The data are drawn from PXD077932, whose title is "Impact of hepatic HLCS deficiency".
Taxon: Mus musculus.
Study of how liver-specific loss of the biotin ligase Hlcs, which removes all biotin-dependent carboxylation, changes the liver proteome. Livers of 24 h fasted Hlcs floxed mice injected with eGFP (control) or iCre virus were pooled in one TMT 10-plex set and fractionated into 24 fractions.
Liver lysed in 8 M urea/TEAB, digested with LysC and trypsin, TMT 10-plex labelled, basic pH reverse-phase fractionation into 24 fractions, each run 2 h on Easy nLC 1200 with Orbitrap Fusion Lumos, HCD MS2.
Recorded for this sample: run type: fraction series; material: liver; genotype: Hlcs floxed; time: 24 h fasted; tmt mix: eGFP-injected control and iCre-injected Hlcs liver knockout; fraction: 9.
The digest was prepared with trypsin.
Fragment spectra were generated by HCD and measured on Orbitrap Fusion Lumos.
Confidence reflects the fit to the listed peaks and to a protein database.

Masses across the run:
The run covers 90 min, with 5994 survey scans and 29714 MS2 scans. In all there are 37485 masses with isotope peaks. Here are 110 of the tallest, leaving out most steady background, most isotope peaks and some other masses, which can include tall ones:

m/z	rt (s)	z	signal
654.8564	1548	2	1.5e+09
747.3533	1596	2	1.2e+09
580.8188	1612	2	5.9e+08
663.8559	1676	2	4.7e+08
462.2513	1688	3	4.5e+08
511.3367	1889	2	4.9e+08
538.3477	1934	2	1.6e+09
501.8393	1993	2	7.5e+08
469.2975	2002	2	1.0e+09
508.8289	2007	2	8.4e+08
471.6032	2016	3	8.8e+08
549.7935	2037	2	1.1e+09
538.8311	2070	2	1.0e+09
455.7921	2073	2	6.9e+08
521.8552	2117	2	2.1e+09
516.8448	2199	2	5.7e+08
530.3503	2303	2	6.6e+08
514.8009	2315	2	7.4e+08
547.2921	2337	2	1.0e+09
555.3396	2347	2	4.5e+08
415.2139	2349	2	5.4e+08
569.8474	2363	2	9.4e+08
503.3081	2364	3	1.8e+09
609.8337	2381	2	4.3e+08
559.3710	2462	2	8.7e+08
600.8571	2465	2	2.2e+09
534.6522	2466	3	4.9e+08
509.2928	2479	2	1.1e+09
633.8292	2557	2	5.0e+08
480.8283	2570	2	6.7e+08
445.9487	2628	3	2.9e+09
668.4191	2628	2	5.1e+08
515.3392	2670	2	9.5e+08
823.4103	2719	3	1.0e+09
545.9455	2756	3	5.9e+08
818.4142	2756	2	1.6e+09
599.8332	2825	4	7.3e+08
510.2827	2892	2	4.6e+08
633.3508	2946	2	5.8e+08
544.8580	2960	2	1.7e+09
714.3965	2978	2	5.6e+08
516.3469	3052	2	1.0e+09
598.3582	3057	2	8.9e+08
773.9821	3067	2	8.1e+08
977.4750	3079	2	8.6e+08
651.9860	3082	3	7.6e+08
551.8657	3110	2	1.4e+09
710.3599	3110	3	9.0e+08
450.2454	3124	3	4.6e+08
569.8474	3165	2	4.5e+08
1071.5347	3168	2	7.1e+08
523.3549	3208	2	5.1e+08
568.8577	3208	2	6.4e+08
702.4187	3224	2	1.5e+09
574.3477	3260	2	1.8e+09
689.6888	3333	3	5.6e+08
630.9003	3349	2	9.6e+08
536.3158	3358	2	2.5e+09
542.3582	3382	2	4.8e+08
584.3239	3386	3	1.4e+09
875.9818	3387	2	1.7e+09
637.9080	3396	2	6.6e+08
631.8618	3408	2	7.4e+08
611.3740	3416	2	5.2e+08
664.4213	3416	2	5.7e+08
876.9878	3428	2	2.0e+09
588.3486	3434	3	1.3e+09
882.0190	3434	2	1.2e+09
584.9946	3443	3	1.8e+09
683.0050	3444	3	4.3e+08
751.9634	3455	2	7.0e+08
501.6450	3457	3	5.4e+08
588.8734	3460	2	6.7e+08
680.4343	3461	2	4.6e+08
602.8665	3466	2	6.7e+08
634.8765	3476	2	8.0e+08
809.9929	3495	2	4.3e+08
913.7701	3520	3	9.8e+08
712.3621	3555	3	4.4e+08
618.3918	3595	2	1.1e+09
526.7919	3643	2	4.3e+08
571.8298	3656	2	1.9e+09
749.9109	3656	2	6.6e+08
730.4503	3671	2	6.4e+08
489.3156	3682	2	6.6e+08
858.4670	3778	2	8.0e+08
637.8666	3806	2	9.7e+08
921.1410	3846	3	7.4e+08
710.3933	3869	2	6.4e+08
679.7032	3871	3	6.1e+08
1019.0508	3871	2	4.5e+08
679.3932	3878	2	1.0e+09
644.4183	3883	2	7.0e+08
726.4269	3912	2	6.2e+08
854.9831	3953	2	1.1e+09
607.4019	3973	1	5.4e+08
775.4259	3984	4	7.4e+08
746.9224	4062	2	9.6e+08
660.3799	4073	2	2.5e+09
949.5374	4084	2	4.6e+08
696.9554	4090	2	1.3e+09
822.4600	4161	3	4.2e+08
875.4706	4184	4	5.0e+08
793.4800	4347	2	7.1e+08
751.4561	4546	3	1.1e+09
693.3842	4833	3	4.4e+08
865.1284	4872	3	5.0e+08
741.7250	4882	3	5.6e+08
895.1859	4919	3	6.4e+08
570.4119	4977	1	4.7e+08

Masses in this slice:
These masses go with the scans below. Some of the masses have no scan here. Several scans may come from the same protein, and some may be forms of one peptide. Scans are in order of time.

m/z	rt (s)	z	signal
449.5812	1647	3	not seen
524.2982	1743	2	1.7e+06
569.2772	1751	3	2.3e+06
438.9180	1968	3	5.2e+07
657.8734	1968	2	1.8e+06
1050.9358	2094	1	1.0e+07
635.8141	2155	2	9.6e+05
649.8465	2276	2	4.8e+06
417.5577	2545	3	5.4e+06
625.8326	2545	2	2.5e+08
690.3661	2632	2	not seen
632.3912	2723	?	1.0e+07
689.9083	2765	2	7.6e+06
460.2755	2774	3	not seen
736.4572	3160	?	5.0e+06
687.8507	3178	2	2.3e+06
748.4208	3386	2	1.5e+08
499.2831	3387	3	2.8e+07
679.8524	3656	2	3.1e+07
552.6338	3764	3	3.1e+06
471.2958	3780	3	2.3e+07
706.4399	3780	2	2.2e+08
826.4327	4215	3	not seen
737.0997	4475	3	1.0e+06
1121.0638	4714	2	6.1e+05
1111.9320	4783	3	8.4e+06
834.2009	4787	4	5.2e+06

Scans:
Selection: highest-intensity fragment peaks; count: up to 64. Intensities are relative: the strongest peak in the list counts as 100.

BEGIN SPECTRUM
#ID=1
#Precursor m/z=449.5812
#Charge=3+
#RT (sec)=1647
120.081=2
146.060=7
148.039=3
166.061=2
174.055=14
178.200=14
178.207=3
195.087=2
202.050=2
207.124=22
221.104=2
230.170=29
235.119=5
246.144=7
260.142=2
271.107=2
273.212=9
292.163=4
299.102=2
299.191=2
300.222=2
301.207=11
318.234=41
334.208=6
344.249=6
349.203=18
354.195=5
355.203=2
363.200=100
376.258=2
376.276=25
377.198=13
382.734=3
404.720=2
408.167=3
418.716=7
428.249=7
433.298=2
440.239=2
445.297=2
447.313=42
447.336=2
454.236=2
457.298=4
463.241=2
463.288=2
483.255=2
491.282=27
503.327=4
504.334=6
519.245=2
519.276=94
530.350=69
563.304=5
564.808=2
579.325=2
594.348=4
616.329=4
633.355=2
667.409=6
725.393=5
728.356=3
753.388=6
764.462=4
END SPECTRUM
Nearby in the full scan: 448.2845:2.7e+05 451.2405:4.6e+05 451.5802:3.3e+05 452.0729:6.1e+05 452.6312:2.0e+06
Peak annotations:
376.28,y1
447.31,y2
594.35,y3
301.21,b1
519.28,b2
616.33,b3
753.39,b4
377.20,b4++
530.35,y3-CH4SO
667.41,y4-CH4SO
764.46,y5-CH4SO
273.21,a1
491.28,a2
725.39,a4
428.25,precursor-CH4SO+++
230.17,cleaved tag
First choice: (tmt)-AW(diox)PHM(ox)AK(tmt)
Certainty: 90%
Protein: Triokinase/FMN cyclase (Tkfc, Q8VC30)

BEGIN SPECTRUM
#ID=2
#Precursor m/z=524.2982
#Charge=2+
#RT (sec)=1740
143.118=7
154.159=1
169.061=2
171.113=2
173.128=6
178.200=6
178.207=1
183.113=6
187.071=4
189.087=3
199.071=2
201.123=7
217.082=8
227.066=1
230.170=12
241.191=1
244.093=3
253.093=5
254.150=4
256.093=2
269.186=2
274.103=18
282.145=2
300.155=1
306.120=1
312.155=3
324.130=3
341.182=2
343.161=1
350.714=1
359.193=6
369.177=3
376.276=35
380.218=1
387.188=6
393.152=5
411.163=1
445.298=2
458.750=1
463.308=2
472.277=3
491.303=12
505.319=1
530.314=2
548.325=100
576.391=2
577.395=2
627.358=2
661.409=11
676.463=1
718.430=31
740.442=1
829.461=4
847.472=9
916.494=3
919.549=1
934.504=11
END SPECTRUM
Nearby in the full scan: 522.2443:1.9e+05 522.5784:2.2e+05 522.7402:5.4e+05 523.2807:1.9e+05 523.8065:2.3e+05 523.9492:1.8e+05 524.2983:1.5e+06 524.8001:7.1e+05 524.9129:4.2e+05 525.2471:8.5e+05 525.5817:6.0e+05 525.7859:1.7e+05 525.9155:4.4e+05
Peak annotations:
376.28,y1
491.30,y2
548.33,y3
661.41,y4
718.43,y5
847.47,y6
934.50,y7
201.12,b2
387.19,b4
530.31,y3-H2O
350.71,y5-H2O++
829.46,y6-H2O
916.49,y7-H2O
458.75,y7-H2O++
183.11,b2-H2O
312.16,b3-H2O
369.18,b4-H2O
173.13,a2
359.19,a4
143.12,GI-CO internal
169.06,EG-H2O internal
171.11,GI internal
187.07,EG internal
189.09,SE-CO internal
199.07,SE-H2O internal
217.08,SE internal
256.09,SEG-H2O internal
274.10,SEG internal
282.15,EGI-H2O internal
300.16,EGI internal
343.16,GIGD internal
230.17,cleaved tag
First choice: ISEGIGDK(tmt)
Certainty: 99%
Protein: Phosphatidylcholine translocator ABCB4 (Abcb4, P21440)

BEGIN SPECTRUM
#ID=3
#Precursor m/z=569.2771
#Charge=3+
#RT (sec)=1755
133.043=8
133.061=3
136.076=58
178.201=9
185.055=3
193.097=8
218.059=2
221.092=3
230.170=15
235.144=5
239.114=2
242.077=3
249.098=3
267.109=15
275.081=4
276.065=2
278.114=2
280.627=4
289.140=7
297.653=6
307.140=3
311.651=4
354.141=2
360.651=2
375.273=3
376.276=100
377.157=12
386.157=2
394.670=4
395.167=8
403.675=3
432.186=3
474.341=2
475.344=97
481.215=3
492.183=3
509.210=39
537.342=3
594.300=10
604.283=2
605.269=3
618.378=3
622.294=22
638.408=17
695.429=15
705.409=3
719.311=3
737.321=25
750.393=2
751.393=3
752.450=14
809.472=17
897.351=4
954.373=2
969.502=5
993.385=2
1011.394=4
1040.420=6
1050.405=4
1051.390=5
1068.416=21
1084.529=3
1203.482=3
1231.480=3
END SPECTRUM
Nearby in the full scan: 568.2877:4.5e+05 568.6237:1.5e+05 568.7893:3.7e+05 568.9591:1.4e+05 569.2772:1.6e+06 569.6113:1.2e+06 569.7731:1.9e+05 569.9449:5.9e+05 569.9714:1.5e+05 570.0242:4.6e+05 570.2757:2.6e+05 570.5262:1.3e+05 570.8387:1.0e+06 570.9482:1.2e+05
Peak annotations: none
First choice: unassigned

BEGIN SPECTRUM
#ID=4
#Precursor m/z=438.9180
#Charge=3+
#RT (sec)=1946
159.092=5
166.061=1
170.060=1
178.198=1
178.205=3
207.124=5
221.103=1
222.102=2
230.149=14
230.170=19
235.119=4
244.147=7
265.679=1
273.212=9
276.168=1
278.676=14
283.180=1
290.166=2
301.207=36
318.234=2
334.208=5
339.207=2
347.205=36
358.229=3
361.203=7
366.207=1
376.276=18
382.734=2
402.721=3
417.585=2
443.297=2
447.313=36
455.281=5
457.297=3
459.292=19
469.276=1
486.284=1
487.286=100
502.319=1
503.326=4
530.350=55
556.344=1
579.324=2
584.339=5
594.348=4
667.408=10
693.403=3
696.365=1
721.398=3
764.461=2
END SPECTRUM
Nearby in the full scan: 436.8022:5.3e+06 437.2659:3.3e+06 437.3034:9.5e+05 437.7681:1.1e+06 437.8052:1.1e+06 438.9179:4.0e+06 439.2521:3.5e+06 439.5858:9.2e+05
Relative to scan 1, the neutral mass is about 31.99 Da lighter. Shared peaks include scan 1's b1, y1, y2 and y3. Moved by the same mass, divided by the ion's charge: that scan's b2 to 487.29, b3 to 584.34, b4 to 721.40, b4++ to 361.20.
Peak annotations:
376.28,y1
447.31,y2
594.35,y3
366.21,y4++
301.21,b1
487.29,b2
584.34,b3
721.40,b4
361.20,b4++
530.35,y3-CH4SO
667.41,y4-CH4SO
334.21,y4-CH4SO++
764.46,y5-CH4SO
469.28,b2-H2O
273.21,a1
459.29,a2
556.34,a3
693.40,a4
417.59,precursor-CH4SO+++
207.12,PH-CO internal
235.12,PH internal
159.09,imm(W)
230.17,cleaved tag
First choice: (tmt)-AWPHM(ox)AK(tmt)
Certainty: 99%
Protein: Triokinase/FMN cyclase (Tkfc, Q8VC30)

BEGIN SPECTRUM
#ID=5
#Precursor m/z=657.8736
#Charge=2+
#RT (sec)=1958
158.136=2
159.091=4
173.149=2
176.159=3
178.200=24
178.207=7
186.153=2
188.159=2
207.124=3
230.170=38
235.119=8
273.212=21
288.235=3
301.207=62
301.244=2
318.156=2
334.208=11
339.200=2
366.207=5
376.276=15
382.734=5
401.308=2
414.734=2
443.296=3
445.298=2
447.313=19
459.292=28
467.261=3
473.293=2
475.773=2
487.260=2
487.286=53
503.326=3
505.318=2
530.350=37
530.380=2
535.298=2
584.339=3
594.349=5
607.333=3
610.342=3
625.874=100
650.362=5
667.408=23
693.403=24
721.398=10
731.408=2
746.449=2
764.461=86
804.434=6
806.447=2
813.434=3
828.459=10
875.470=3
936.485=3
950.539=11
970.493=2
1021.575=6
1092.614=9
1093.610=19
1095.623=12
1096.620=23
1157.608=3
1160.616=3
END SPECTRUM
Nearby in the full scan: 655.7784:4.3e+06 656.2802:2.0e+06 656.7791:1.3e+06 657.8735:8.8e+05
Same neutral mass as scan 4, at another charge and at about the same time. The peaks in common include scan 4's b1, b2, b3, b4, y1, y2, y3 and y4++.
Peak annotations:
376.28,y1
447.31,y2
594.35,y3
731.41,y4
366.21,y4++
828.46,y5
414.73,y5++
301.21,b1
487.29,b2
584.34,b3
721.40,b4
530.35,y3-CH4SO
667.41,y4-CH4SO
334.21,y4-CH4SO++
764.46,y5-CH4SO
382.73,y5-CH4SO++
950.54,y6-CH4SO
804.43,b5-CH4SO
875.47,b6-CH4SO
273.21,a1
459.29,a2
693.40,a4
625.87,precursor-CH4SO++
159.09,imm(W)
230.17,cleaved tag
First choice: (tmt)-AWPHM(ox)AK(tmt)
Certainty: 99%
Protein: Triokinase/FMN cyclase (Tkfc, Q8VC30)

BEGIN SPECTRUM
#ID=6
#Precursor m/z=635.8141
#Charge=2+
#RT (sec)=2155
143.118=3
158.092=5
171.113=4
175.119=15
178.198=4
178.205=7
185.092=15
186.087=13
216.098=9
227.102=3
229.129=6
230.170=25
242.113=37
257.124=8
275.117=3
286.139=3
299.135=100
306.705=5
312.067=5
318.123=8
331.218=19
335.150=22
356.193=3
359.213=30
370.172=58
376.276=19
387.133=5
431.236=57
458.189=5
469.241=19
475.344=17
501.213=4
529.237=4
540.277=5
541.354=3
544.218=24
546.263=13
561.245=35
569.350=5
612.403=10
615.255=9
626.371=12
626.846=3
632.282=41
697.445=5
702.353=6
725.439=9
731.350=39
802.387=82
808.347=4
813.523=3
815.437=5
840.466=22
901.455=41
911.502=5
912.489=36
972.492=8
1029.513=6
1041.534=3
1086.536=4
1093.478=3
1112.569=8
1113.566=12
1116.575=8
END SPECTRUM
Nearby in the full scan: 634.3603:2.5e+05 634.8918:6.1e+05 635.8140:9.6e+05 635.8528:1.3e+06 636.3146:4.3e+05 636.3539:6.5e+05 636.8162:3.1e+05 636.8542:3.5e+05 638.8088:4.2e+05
Peak annotations:
175.12,y1
335.15,y2
561.25,y4
632.28,y5
731.35,y6
802.39,y7
901.46,y8
972.49,y9
1029.51,y10
1086.54,y11
185.09,b2
242.11,b3
299.14,b4
370.17,b5
469.24,b6
540.28,b7
158.09,y1-NH3
318.12,y2-NH3
544.22,y4-NH3
615.26,y5-NH3
143.12,AV-CO internal
171.11,AV internal
186.09,AGG internal
227.10,PE internal
257.12,AGGA internal
387.13,PEC(cam) internal
First choice: (ac)-AAGGAVAVAPEC(cam)R
Certainty: 99%
Protein: Muskelin (Mkln1, O89050)

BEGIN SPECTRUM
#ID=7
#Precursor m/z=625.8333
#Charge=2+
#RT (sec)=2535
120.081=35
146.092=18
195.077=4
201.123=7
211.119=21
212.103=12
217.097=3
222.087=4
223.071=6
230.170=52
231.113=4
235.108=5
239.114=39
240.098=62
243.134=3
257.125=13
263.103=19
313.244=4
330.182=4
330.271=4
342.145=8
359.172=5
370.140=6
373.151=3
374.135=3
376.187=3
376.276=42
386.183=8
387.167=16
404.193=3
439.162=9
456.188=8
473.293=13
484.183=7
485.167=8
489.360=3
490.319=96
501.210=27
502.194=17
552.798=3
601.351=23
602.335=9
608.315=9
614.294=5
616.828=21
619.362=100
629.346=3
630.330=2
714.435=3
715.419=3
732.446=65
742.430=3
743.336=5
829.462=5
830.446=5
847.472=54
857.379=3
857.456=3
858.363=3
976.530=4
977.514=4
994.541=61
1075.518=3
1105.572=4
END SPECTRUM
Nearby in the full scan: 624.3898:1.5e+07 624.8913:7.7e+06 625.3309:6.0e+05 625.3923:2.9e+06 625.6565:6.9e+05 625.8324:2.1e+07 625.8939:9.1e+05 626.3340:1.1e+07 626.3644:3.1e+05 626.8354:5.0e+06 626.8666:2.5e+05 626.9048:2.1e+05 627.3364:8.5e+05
Peak annotations:
376.28,y1
490.32,y2
619.36,y3
732.45,y4
847.47,y5
994.54,y6
257.13,b2
404.19,b3
473.29,y2-NH3
601.35,y3-H2O
602.34,y3-NH3
714.44,y4-H2O
715.42,y4-NH3
829.46,y5-H2O
830.45,y5-NH3
976.53,y6-H2O
977.51,y6-NH3
1105.57,y7-NH3
552.80,y7-H2O++
239.11,b2-H2O
240.10,b2-NH3
386.18,b3-H2O
387.17,b3-NH3
501.21,b4-H2O
502.19,b4-NH3
614.29,b5-H2O
743.34,b6-H2O
857.38,b7-H2O
858.36,b7-NH3
616.83,precursor-H2O++
235.11,FD-CO internal
243.13,LE internal
263.10,FD internal
376.19,FDL internal
120.08,imm(F)
230.17,cleaved tag
First choice: QQFDLENK(tmt)
Certainty: 99%
Protein: Phosphoglucomutase-1 (Pgm1, Q9D0F9)

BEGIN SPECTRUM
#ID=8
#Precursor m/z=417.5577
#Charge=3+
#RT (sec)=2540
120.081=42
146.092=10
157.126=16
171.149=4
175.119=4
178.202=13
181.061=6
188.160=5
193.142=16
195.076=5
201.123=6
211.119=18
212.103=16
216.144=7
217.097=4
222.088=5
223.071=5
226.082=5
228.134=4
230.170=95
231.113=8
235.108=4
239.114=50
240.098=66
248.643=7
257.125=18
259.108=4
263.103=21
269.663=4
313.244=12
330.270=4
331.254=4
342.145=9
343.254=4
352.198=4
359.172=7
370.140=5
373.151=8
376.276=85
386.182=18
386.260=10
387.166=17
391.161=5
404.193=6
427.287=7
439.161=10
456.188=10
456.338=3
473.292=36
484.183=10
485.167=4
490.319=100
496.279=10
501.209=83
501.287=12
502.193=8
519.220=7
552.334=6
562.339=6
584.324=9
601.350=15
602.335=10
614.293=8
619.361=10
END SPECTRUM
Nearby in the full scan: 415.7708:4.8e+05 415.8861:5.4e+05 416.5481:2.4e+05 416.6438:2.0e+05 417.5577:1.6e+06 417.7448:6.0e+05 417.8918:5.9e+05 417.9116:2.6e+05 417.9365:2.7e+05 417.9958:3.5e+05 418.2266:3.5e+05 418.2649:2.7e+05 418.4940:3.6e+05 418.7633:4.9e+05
The same neutral mass as scan 7, in a different charge state and at about the same time. Recurring here: that scan's b2, b3, y1, y2 and y3.
Peak annotations:
376.28,y1
490.32,y2
619.36,y3
257.13,b2
404.19,b3
519.22,b4
473.29,y2-NH3
601.35,y3-H2O
602.34,y3-NH3
239.11,b2-H2O
240.10,b2-NH3
386.18,b3-H2O
387.17,b3-NH3
501.21,b4-H2O
502.19,b4-NH3
614.29,b5-H2O
235.11,FD-CO internal
263.10,FD internal
391.16,QFD internal
120.08,imm(F)
230.17,cleaved tag
First choice: QQFDLENK(tmt)
Certainty: 99%
Protein: Phosphoglucomutase-1 (Pgm1, Q9D0F9)

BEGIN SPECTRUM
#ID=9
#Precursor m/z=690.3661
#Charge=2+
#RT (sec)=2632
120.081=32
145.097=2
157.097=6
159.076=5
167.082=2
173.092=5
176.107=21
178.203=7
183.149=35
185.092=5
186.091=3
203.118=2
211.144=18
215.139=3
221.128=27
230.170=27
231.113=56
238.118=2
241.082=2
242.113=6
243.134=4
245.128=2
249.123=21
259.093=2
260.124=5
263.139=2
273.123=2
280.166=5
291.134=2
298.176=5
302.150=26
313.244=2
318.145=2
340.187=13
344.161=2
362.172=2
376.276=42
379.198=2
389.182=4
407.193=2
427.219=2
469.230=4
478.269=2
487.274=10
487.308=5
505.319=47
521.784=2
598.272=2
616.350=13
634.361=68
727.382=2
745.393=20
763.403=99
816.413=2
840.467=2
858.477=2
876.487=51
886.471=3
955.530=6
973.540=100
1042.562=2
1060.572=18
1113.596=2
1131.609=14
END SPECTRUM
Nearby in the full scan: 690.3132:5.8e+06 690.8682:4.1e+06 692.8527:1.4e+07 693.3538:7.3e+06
Peak annotations:
376.28,y1
505.32,y2
634.36,y3
763.40,y4
876.49,y5
973.54,y6
487.27,y6++
1060.57,y7
1131.61,y8
249.12,b2
407.19,b4
487.31,y2-H2O
616.35,y3-H2O
745.39,y4-H2O
858.48,y5-H2O
955.53,y6-H2O
478.27,y6-H2O++
1042.56,y7-H2O
521.78,y7-H2O++
1113.60,y8-H2O
231.11,b2-H2O
302.15,b3-H2O
389.18,b4-H2O
221.13,a2
379.20,a4
145.10,TA-CO internal
157.10,SP-CO internal
159.08,AS internal
167.08,SP-H2O internal
173.09,TA internal
183.15,PL-CO internal
185.09,SP internal
211.14,PL internal
215.14,LE-CO internal
241.08,EE-H2O internal
242.11,TAS-H2O internal
243.13,LE internal
259.09,EE internal
260.12,TAS internal
280.17,SPL-H2O internal
298.18,SPL internal
340.19,PLE internal
427.22,SPLE internal
469.23,PLEE internal
598.27,PLEEE internal
120.08,imm(F)
230.17,cleaved tag
First choice: FTASPLEEEK(tmt)
Certainty: 99%
Protein: Biliverdin reductase A (Blvra, Q9CY64)

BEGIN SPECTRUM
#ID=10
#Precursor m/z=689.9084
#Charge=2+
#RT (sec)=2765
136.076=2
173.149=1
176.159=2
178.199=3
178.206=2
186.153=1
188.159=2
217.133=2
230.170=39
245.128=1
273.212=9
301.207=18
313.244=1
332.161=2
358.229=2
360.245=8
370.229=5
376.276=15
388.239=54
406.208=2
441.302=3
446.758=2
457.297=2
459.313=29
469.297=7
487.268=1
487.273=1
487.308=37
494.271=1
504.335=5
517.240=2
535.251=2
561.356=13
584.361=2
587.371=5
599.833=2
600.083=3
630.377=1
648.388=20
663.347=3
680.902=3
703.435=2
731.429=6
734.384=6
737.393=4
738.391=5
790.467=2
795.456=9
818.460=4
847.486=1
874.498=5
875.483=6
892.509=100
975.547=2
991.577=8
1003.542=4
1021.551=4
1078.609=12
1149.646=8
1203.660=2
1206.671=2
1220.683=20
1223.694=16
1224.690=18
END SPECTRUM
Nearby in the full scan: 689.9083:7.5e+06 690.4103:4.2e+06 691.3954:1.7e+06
Peak annotations:
376.28,y1
504.34,y2
561.36,y3
648.39,y4
795.46,y5
892.51,y6
446.76,y6++
991.58,y7
1078.61,y8
301.21,b1
388.24,b2
487.31,b3
584.36,b4
731.43,b5
818.46,b6
875.48,b7
1003.54,b8
630.38,y4-H2O
874.50,y6-H2O
370.23,b2-H2O
469.30,b3-H2O
273.21,a1
360.25,a2
459.31,a3
703.44,a5
790.47,a6
847.49,a7
975.55,a8
680.90,precursor-H2O++
217.13,PF-CO internal
245.13,PF internal
332.16,PFS internal
517.24,PFSGQ internal
230.17,cleaved tag
First choice: (tmt)-ASVPFSGQK(tmt)
Certainty: 99%
Protein: Xaa-Pro dipeptidase (Pepd, Q11136)

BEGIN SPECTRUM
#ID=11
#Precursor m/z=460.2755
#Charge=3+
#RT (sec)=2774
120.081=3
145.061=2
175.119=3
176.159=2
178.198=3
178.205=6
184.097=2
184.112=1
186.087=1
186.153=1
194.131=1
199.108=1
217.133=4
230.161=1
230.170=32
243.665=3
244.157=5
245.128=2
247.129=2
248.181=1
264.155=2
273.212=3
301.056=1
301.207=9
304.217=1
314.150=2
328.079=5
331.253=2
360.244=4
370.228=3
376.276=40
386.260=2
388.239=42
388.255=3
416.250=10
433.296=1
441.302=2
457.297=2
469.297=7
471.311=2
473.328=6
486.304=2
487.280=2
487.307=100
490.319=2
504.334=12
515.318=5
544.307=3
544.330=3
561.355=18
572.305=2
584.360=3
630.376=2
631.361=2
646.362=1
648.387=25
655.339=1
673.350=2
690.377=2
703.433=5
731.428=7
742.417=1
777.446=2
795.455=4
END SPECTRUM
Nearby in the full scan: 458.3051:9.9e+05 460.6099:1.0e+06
Same neutral mass as scan 10, in a different charge state and at about the same time. The peaks in common include scan 10's b3, b4, b5, y1, y2, y3, y4 and y5.
Peak annotations:
376.28,y1
504.33,y2
561.36,y3
648.39,y4
795.46,y5
301.21,b1
388.24,b2
487.31,b3
584.36,b4
731.43,b5
244.16,y2-NH3++
544.33,y3-NH3
630.38,y4-H2O
631.36,y4-NH3
777.45,y5-H2O
370.23,b2-H2O
469.30,b3-H2O
273.21,a1
360.24,a2
703.43,a5
145.06,SG internal
186.09,GQ internal
217.13,PF-CO internal
245.13,PF internal
120.08,imm(F)
230.17,cleaved tag
First choice: (tmt)-ASVPFSGQK(tmt)
Certainty: 99%
Protein: Xaa-Pro dipeptidase (Pepd, Q11136)

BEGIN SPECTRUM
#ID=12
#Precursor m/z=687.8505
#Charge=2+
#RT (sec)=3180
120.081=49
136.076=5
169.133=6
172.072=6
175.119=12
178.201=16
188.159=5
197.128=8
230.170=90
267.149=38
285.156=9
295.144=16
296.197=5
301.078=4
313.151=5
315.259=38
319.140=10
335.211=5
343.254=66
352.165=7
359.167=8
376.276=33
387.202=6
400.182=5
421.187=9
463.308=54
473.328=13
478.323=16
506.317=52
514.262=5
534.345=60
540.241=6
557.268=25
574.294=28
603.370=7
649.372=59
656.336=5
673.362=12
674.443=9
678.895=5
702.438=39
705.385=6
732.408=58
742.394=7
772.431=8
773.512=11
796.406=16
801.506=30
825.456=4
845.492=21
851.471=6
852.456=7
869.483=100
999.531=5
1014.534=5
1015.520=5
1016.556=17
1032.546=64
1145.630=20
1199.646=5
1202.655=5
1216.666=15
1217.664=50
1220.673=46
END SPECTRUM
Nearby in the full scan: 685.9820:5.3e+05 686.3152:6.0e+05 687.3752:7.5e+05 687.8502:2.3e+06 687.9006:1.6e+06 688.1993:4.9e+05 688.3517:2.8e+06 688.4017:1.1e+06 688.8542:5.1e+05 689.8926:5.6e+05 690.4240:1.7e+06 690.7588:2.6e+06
Peak annotations:
376.28,y1
463.31,y2
534.35,y3
649.37,y4
796.41,y5
295.14,b2
352.17,b3
732.41,y5-CH4SO
845.49,y6-CH4SO
1016.56,y8-CH4SO
267.15,a2
285.16,GNL internal
319.14,FGN internal
120.08,imm(F)
230.17,cleaved tag
First choice: FFGNLM(ox)DASK(tmt)
Certainty: 99%
Protein: Phosphoglucomutase-1 (Pgm1, Q9D0F9)

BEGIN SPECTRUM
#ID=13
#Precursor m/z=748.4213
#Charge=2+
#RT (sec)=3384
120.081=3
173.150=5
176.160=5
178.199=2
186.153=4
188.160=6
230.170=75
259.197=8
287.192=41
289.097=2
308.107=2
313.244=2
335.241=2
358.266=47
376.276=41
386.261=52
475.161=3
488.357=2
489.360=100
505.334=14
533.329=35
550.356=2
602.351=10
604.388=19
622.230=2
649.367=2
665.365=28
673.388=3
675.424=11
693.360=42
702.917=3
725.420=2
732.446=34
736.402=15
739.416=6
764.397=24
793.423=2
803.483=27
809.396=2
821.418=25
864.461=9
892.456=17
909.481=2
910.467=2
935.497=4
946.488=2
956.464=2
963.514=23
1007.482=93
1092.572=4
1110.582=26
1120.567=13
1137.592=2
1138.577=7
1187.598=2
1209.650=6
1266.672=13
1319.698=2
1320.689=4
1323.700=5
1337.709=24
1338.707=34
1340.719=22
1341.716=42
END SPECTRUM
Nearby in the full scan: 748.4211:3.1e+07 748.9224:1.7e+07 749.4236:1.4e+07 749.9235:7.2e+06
Peak annotations:
376.28,y1
489.36,y2
604.39,y3
675.42,y4
732.45,y5
803.48,y6
963.51,y7
1110.58,y8
1209.65,y9
287.19,b1
386.26,b2
533.33,b3
693.36,b4
764.40,b5
821.42,b6
892.46,b7
1007.48,b8
1120.57,b9
946.49,y7-NH3
1092.57,y8-H2O
259.20,a1
358.27,a2
505.33,a3
665.37,a4
736.40,a5
793.42,a6
864.46,a7
739.42,precursor-H2O++
289.10,C(cam)AG internal
308.11,FC(cam) internal
120.08,imm(F)
230.17,cleaved tag
First choice: (tmt)-GVFC(cam)AGADLK(tmt)
Certainty: 99%
Protein: Enoyl-CoA hydratase domain-containing protein 2, mitochondrial (Echdc2, Q3TLP5)

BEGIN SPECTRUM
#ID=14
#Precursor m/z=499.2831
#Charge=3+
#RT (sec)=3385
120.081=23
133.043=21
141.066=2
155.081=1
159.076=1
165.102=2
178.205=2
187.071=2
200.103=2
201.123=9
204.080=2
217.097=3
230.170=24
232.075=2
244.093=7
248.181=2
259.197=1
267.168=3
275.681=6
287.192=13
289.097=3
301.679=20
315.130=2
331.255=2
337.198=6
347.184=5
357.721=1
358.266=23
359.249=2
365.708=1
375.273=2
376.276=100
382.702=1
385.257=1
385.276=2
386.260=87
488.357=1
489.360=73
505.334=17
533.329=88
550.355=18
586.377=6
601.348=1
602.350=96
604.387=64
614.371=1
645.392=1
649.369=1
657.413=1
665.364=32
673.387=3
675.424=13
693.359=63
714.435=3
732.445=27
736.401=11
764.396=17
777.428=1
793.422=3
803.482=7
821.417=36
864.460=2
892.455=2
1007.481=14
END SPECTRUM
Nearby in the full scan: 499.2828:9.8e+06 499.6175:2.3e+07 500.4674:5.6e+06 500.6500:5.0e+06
The same neutral mass as scan 13, in a different charge state and at about the same time. Recurring here: scan 13's b7, b8, y1, y2, y3, y4, y5 and y6.
Peak annotations:
376.28,y1
489.36,y2
604.39,y3
675.42,y4
732.45,y5
803.48,y6
287.19,b1
386.26,b2
533.33,b3
693.36,b4
764.40,b5
821.42,b6
892.46,b7
1007.48,b8
359.25,y1-NH3
586.38,y3-H2O
657.41,y4-H2O
714.44,y5-H2O
357.72,y5-H2O++
259.20,a1
358.27,a2
505.33,a3
665.36,a4
736.40,a5
793.42,a6
864.46,a7
159.08,AD-CO internal
187.07,AD internal
200.10,AGA internal
204.08,C(cam)A-CO internal
232.08,C(cam)A internal
244.09,GAD internal
289.10,C(cam)AG internal
315.13,AGAD internal
120.08,imm(F)
133.04,imm(C(cam))
230.17,cleaved tag
First choice: (tmt)-GVFC(cam)AGADLK(tmt)
Certainty: 99%
Protein: Enoyl-CoA hydratase domain-containing protein 2, mitochondrial (Echdc2, Q3TLP5)

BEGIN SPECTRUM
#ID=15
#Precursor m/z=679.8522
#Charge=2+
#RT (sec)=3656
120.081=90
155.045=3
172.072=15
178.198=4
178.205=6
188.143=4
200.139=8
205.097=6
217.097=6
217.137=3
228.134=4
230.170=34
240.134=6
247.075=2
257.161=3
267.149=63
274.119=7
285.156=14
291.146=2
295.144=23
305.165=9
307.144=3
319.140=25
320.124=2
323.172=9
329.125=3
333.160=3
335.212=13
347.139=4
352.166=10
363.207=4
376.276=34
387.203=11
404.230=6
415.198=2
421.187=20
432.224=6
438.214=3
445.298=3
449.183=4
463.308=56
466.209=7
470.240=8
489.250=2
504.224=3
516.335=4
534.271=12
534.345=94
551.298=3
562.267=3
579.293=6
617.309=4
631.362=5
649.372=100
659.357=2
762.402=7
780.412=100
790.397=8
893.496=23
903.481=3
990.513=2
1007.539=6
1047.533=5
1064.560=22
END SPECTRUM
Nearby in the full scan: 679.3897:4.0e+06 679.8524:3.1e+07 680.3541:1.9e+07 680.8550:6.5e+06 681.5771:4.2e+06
Relative to scan 12, the neutral mass is about 16.00 Da lighter. Shared peaks include scan 12's b2, b3, y1, y2, y3 and y4. Shifted by that mass: that scan's y5 to 780.41.
Peak annotations:
376.28,y1
463.31,y2
534.35,y3
649.37,y4
780.41,y5
893.50,y6
1007.54,y7
1064.56,y8
295.14,b2
352.17,b3
466.21,b4
579.29,b5
445.30,y2-H2O
516.34,y3-H2O
631.36,y4-H2O
762.40,y5-H2O
990.51,y7-NH3
1047.53,y8-NH3
449.18,b4-NH3
562.27,b5-NH3
267.15,a2
438.21,a4
551.30,a5
172.07,GN internal
200.14,NL-CO internal
205.10,FG internal
228.13,NL internal
247.08,MD internal
285.16,GNL internal
319.14,FGN internal
432.22,FGNL internal
120.08,imm(F)
230.17,cleaved tag
First choice: FFGNLMDASK(tmt)
Certainty: 99%
Protein: Phosphoglucomutase-1 (Pgm1, Q9D0F9)

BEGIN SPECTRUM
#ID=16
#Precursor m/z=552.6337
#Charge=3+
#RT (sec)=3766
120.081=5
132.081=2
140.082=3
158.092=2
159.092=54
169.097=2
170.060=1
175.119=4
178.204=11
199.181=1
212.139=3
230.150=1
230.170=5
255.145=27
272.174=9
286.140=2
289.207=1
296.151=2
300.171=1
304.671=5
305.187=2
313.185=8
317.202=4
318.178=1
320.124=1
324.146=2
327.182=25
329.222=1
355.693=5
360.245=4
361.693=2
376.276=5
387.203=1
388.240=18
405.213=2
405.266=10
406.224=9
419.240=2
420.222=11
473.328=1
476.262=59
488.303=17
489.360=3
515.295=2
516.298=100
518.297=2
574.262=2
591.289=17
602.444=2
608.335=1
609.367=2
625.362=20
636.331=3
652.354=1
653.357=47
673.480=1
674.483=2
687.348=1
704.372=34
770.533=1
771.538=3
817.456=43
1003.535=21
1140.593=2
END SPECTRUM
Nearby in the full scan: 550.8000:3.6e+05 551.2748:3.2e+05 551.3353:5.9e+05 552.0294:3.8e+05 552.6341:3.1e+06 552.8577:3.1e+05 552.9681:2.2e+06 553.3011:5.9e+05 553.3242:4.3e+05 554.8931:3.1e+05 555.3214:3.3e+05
Peak annotations:
175.12,y1
272.17,y2
419.24,y3
476.26,y4
591.29,y5
296.15,y5++
704.37,y6
817.46,y7
1003.54,y8
1140.59,y9
317.20,b1
388.24,b2
516.30,b3
653.36,b4
327.18,b4++
420.22,b5++
158.09,y1-NH3
255.15,y2-NH3
574.26,y5-NH3
687.35,y6-NH3
636.33,b4-NH3
318.18,b4-H2O++
289.21,a1
360.25,a2
488.30,a3
625.36,a4
286.14,LDG internal
300.17,WL internal
320.12,DGF internal
324.15,HW internal
120.08,imm(F)
159.09,imm(W)
230.17,cleaved tag
First choice: (tmt)-SAQHWLLDGFPR
Certainty: 99%
Protein: Adenylate kinase 4, mitochondrial (Ak4, Q9WUR9)

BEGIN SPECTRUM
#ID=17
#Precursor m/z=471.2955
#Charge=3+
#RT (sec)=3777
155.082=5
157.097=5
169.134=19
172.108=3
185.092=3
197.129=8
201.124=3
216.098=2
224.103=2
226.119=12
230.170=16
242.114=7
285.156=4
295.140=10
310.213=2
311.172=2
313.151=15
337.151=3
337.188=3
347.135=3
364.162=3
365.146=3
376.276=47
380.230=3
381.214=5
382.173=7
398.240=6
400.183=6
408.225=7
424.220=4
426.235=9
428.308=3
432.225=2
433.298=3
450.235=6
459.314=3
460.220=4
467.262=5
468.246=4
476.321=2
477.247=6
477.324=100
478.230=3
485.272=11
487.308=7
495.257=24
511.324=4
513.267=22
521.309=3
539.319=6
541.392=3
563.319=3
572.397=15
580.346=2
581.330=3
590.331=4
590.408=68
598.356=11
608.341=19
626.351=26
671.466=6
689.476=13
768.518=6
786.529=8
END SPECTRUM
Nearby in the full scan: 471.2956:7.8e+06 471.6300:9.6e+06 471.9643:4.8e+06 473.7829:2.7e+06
Peak annotations:
376.28,y1
477.32,y2
590.41,y3
689.48,y4
786.53,y5
185.09,b2
242.11,b3
313.15,b4
400.18,b5
513.27,b6
626.35,b7
459.31,y2-H2O
572.40,y3-H2O
671.47,y4-H2O
768.52,y5-H2O
224.10,b3-H2O
295.14,b4-H2O
382.17,b5-H2O
495.26,b6-H2O
608.34,b7-H2O
157.10,a2
285.16,a4
485.27,a6
598.36,a7
155.08,PG internal
169.13,PV-CO internal
197.13,PV internal
201.12,SL internal
216.10,GAS internal
226.12,PGA internal
310.21,LPV internal
426.24,PGASL internal
539.32,PGASLL internal
230.17,cleaved tag
First choice: SPGASLLPVLTK(tmt)
Certainty: 99%
Protein: Triokinase/FMN cyclase (Tkfc, Q8VC30)

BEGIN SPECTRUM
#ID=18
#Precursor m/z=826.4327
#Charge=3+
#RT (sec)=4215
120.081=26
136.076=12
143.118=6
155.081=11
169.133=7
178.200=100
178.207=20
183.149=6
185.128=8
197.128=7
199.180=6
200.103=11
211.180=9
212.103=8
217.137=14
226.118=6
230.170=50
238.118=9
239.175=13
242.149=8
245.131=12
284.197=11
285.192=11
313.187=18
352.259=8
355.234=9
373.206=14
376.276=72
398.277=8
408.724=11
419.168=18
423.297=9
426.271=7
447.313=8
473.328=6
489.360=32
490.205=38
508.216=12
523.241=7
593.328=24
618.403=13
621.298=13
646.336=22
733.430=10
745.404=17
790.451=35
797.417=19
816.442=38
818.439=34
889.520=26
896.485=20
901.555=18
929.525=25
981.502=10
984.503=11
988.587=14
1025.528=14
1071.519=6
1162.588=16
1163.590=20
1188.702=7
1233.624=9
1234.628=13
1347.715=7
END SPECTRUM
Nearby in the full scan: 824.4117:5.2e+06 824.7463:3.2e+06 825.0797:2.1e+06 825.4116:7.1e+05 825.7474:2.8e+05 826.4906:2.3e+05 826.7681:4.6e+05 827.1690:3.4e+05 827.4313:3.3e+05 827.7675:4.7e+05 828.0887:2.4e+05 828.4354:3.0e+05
Peak annotations:
376.28,y1
489.36,y2
618.40,y3
733.43,y4
790.45,y5
889.52,y6
988.59,y7
245.13,b2
523.24,b4
217.14,a2
212.10,GGP internal
226.12,GPA internal
120.08,imm(F)
230.17,cleaved tag
First choice: IMMFIGGPATQGPGMVVGDELK(tmt)
Certainty: 90%
Protein: Protein transport protein Sec23A (Sec23a, Q01405)

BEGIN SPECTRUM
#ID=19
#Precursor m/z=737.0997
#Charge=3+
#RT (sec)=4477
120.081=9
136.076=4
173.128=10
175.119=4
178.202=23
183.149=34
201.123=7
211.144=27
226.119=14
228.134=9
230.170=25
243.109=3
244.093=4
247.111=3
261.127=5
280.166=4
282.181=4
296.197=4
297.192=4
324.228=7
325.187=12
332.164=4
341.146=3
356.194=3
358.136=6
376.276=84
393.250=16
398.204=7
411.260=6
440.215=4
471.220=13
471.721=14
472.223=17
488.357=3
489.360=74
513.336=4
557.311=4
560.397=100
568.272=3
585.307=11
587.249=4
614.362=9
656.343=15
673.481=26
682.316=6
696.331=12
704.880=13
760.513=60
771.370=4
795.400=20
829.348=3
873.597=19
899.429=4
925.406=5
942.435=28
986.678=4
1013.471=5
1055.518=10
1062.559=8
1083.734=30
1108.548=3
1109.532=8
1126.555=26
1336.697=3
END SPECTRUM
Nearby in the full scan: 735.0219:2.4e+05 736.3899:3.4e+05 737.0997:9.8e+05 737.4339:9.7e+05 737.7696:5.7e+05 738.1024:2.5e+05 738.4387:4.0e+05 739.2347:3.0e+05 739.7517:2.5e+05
Peak annotations:
376.28,y1
489.36,y2
560.40,y3
673.48,y4
760.51,y5
873.60,y6
986.68,y7
1083.73,y8
228.13,b2
356.19,b3
471.22,b4
568.27,b5
696.33,b6
795.40,b7
942.44,b8
1055.52,b9
1126.56,b10
1336.70,b12
925.41,b8-NH3
1062.56,b10-CH4SO
1108.55,b10-H2O
1109.53,b10-NH3
173.13,IS-CO internal
183.15,PL-CO internal
201.12,IS internal
211.14,PL internal
226.12,PQ internal
243.11,NQ internal
244.09,QD internal
247.11,VM(ox) internal
261.13,M(ox)L internal
282.18,LAP internal
324.23,PLI internal
325.19,PQV internal
332.16,M(ox)LA internal
341.15,QDP internal
358.14,NQD internal
411.26,PLIS internal
440.22,DPQV internal
472.22,PQVM(ox) internal
585.31,PQVM(ox)L internal
656.34,PQVM(ox)LA internal
230.17,cleaved tag
First choice: INQDPQVM(ox)LAPLISIALK(tmt)
Certainty: 99%
Protein: Phosphoglucomutase-1 (Pgm1, Q9D0F9)

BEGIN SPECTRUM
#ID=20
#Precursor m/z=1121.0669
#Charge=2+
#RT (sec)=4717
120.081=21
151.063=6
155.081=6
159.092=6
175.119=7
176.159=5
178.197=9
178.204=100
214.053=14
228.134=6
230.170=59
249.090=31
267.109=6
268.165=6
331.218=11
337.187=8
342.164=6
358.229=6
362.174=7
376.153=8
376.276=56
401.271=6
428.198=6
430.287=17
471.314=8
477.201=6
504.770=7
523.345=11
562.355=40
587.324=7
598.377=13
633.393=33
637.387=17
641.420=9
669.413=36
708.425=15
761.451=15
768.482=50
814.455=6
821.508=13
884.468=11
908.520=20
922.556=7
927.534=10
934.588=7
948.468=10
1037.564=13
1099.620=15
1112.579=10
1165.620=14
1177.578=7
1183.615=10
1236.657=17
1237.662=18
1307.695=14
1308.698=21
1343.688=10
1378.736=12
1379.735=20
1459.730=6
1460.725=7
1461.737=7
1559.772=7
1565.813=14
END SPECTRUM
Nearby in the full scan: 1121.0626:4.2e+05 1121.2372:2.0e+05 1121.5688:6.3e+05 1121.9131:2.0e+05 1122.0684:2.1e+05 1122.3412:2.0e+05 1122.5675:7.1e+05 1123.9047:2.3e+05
Peak annotations:
376.28,y1
562.36,y2
633.39,y3
761.45,y4
908.52,y5
1037.56,y6
1165.62,y7
1236.66,y8
1307.70,y9
1378.74,y10
249.09,b2
362.17,b3
477.20,b4
376.15,M(ox)LD internal
120.08,imm(F)
159.09,imm(W)
230.17,cleaved tag
1237.66,y8 isotope
1308.70,y9 isotope
1379.74,y10 isotope
First choice: TM(ox)LDSLWAAAQEFQAWK(tmt)
Certainty: 99%
Protein: Triokinase/FMN cyclase (Tkfc, Q8VC30)

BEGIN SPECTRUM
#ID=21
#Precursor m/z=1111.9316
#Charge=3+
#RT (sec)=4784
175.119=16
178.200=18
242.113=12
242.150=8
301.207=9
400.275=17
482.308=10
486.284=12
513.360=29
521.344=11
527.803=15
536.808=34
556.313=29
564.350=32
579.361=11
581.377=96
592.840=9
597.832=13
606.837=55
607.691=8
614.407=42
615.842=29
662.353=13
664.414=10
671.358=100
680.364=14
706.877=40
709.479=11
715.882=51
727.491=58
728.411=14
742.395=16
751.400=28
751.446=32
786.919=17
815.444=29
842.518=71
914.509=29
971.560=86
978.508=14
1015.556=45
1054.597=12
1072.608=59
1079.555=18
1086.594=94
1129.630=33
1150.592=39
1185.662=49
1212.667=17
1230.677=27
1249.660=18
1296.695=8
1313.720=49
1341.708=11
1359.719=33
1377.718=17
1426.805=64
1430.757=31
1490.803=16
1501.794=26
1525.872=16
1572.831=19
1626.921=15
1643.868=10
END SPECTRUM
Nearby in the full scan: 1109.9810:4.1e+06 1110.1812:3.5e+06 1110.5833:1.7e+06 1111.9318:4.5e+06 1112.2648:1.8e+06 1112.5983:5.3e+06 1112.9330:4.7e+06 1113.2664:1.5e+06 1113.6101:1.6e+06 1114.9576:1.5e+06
Peak annotations:
175.12,y1
581.38,y5
728.41,y6
815.44,y7
978.51,y8
1079.56,y9
1150.59,y10
1249.66,y11
1377.72,y12
1490.80,y13
301.21,b1
400.28,b2
513.36,b3
614.41,b4
727.49,b5
842.52,b6
971.56,b7
1072.61,b8
1129.63,b9
1230.68,b10
1359.72,b11
1430.76,b12
1501.79,b13
1572.83,b14
1643.87,b15
564.35,y5-NH3
664.41,y6-CH4SO
751.45,y7-CH4SO
914.51,y8-CH4SO
1015.56,y9-CH4SO
1086.59,y10-CH4SO
1185.66,y11-CH4SO
1313.72,y12-CH4SO
680.36,y12-H2O++
1426.81,y13-CH4SO
1525.87,y14-CH4SO
786.92,y14-NH3++
1626.92,y15-CH4SO
709.48,b5-H2O
1054.60,b8-H2O
1212.67,b10-H2O
1341.71,b11-H2O
242.15,LQ internal
First choice: (tmt)-AVLTIDETGTEAAAATVLQVATYSM(ox)PPIVR
Certainty: 99%
Protein: Alpha-1-antitrypsin 1-4 (Serpina1d, Q00897)

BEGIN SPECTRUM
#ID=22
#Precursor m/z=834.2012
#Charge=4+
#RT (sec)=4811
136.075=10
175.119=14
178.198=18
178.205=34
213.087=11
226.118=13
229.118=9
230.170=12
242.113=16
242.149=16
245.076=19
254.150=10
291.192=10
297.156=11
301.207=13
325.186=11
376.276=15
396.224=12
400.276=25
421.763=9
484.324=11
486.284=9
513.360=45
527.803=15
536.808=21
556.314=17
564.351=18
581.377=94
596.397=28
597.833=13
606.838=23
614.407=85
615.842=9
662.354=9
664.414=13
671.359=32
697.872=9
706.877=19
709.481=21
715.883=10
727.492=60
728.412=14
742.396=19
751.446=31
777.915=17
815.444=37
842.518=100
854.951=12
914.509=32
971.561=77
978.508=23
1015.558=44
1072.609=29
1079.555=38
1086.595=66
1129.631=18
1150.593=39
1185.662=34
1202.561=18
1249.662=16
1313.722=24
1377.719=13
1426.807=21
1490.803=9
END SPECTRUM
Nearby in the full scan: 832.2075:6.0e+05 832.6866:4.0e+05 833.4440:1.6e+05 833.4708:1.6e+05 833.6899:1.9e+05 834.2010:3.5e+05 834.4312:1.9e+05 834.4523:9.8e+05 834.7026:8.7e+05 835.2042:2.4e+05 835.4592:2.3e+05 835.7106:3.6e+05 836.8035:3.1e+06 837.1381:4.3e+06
The same neutral mass as scan 21, at another charge and at about the same time. Recurring here: that scan's y6, y7, y8, y9, y10, y11, y12 and y13.
Peak annotations:
175.12,y1
484.32,y4
581.38,y5
291.19,y5++
728.41,y6
815.44,y7
978.51,y8
1079.56,y9
1150.59,y10
1249.66,y11
1377.72,y12
1490.80,y13
301.21,b1
400.28,b2
513.36,b3
614.41,b4
727.49,b5
842.52,b6
971.56,b7
1072.61,b8
1129.63,b9
564.35,y5-NH3
664.41,y6-CH4SO
751.45,y7-CH4SO
914.51,y8-CH4SO
1015.56,y9-CH4SO
1086.60,y10-CH4SO
1185.66,y11-CH4SO
1313.72,y12-CH4SO
1426.81,y13-CH4SO
596.40,b4-H2O
709.48,b5-H2O
229.12,ID internal
242.15,LQ internal
245.08,DE internal
136.08,imm(Y)
230.17,cleaved tag
First choice: (tmt)-AVLTIDETGTEAAAATVLQVATYSM(ox)PPIVR
Certainty: 99%
Protein: Alpha-1-antitrypsin 1-4 (Serpina1d, Q00897)

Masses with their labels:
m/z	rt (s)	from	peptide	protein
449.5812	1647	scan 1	(tmt)-AW(diox)PHM(ox)AK(tmt)	Tkfc
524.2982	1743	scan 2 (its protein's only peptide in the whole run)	ISEGIGDK(tmt)	Abcb4 (rests on one peptide)
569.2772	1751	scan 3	unassigned	-
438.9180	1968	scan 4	(tmt)-AWPHM(ox)AK(tmt)	Tkfc
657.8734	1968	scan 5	(tmt)-AWPHM(ox)AK(tmt)	Tkfc
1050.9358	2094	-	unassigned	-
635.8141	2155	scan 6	(ac)-AAGGAVAVAPEC(cam)R	Mkln1
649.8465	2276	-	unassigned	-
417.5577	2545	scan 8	QQFDLENK(tmt)	Pgm1
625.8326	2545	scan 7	QQFDLENK(tmt)	Pgm1
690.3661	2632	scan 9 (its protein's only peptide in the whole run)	FTASPLEEEK(tmt)	Blvra (rests on one peptide)
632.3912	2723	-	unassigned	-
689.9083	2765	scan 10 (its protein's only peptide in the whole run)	(tmt)-ASVPFSGQK(tmt)	Pepd (rests on one peptide)
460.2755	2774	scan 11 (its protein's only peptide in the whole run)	(tmt)-ASVPFSGQK(tmt)	Pepd (rests on one peptide)
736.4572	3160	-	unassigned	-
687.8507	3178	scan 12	FFGNLM(ox)DASK(tmt)	Pgm1
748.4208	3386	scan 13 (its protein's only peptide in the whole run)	(tmt)-GVFC(cam)AGADLK(tmt)	Echdc2 (rests on one peptide)
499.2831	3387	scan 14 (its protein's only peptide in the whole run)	(tmt)-GVFC(cam)AGADLK(tmt)	Echdc2 (rests on one peptide)
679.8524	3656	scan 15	FFGNLMDASK(tmt)	Pgm1
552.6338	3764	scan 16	(tmt)-SAQHWLLDGFPR	Ak4
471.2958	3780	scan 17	SPGASLLPVLTK(tmt)	Tkfc
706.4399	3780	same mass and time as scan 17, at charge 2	SPGASLLPVLTK(tmt)	Tkfc
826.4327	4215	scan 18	IMMFIGGPATQGPGMVVGDELK(tmt)	Sec23a
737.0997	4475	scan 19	INQDPQVM(ox)LAPLISIALK(tmt)	Pgm1
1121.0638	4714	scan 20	TM(ox)LDSLWAAAQEFQAWK(tmt)	Tkfc
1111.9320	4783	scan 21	(tmt)-AVLTIDETGTEAAAATVLQVATYSM(ox)PPIVR	Serpina1d
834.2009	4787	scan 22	(tmt)-AVLTIDETGTEAAAATVLQVATYSM(ox)PPIVR	Serpina1d

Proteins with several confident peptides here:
- Scans 1, 4, 5, 17 and 20: 3 peptides of Triokinase/FMN cyclase (Tkfc, Q8VC30). These scans cover residues 335-341 and 494-522 of its 578 residues.
- Scans 7, 8, 12, 15 and 19: 3 peptides of Phosphoglucomutase-1 (Pgm1, Q9D0F9). These scans cover residues 173-180, 361-370 and 528-545 of its 562 residues.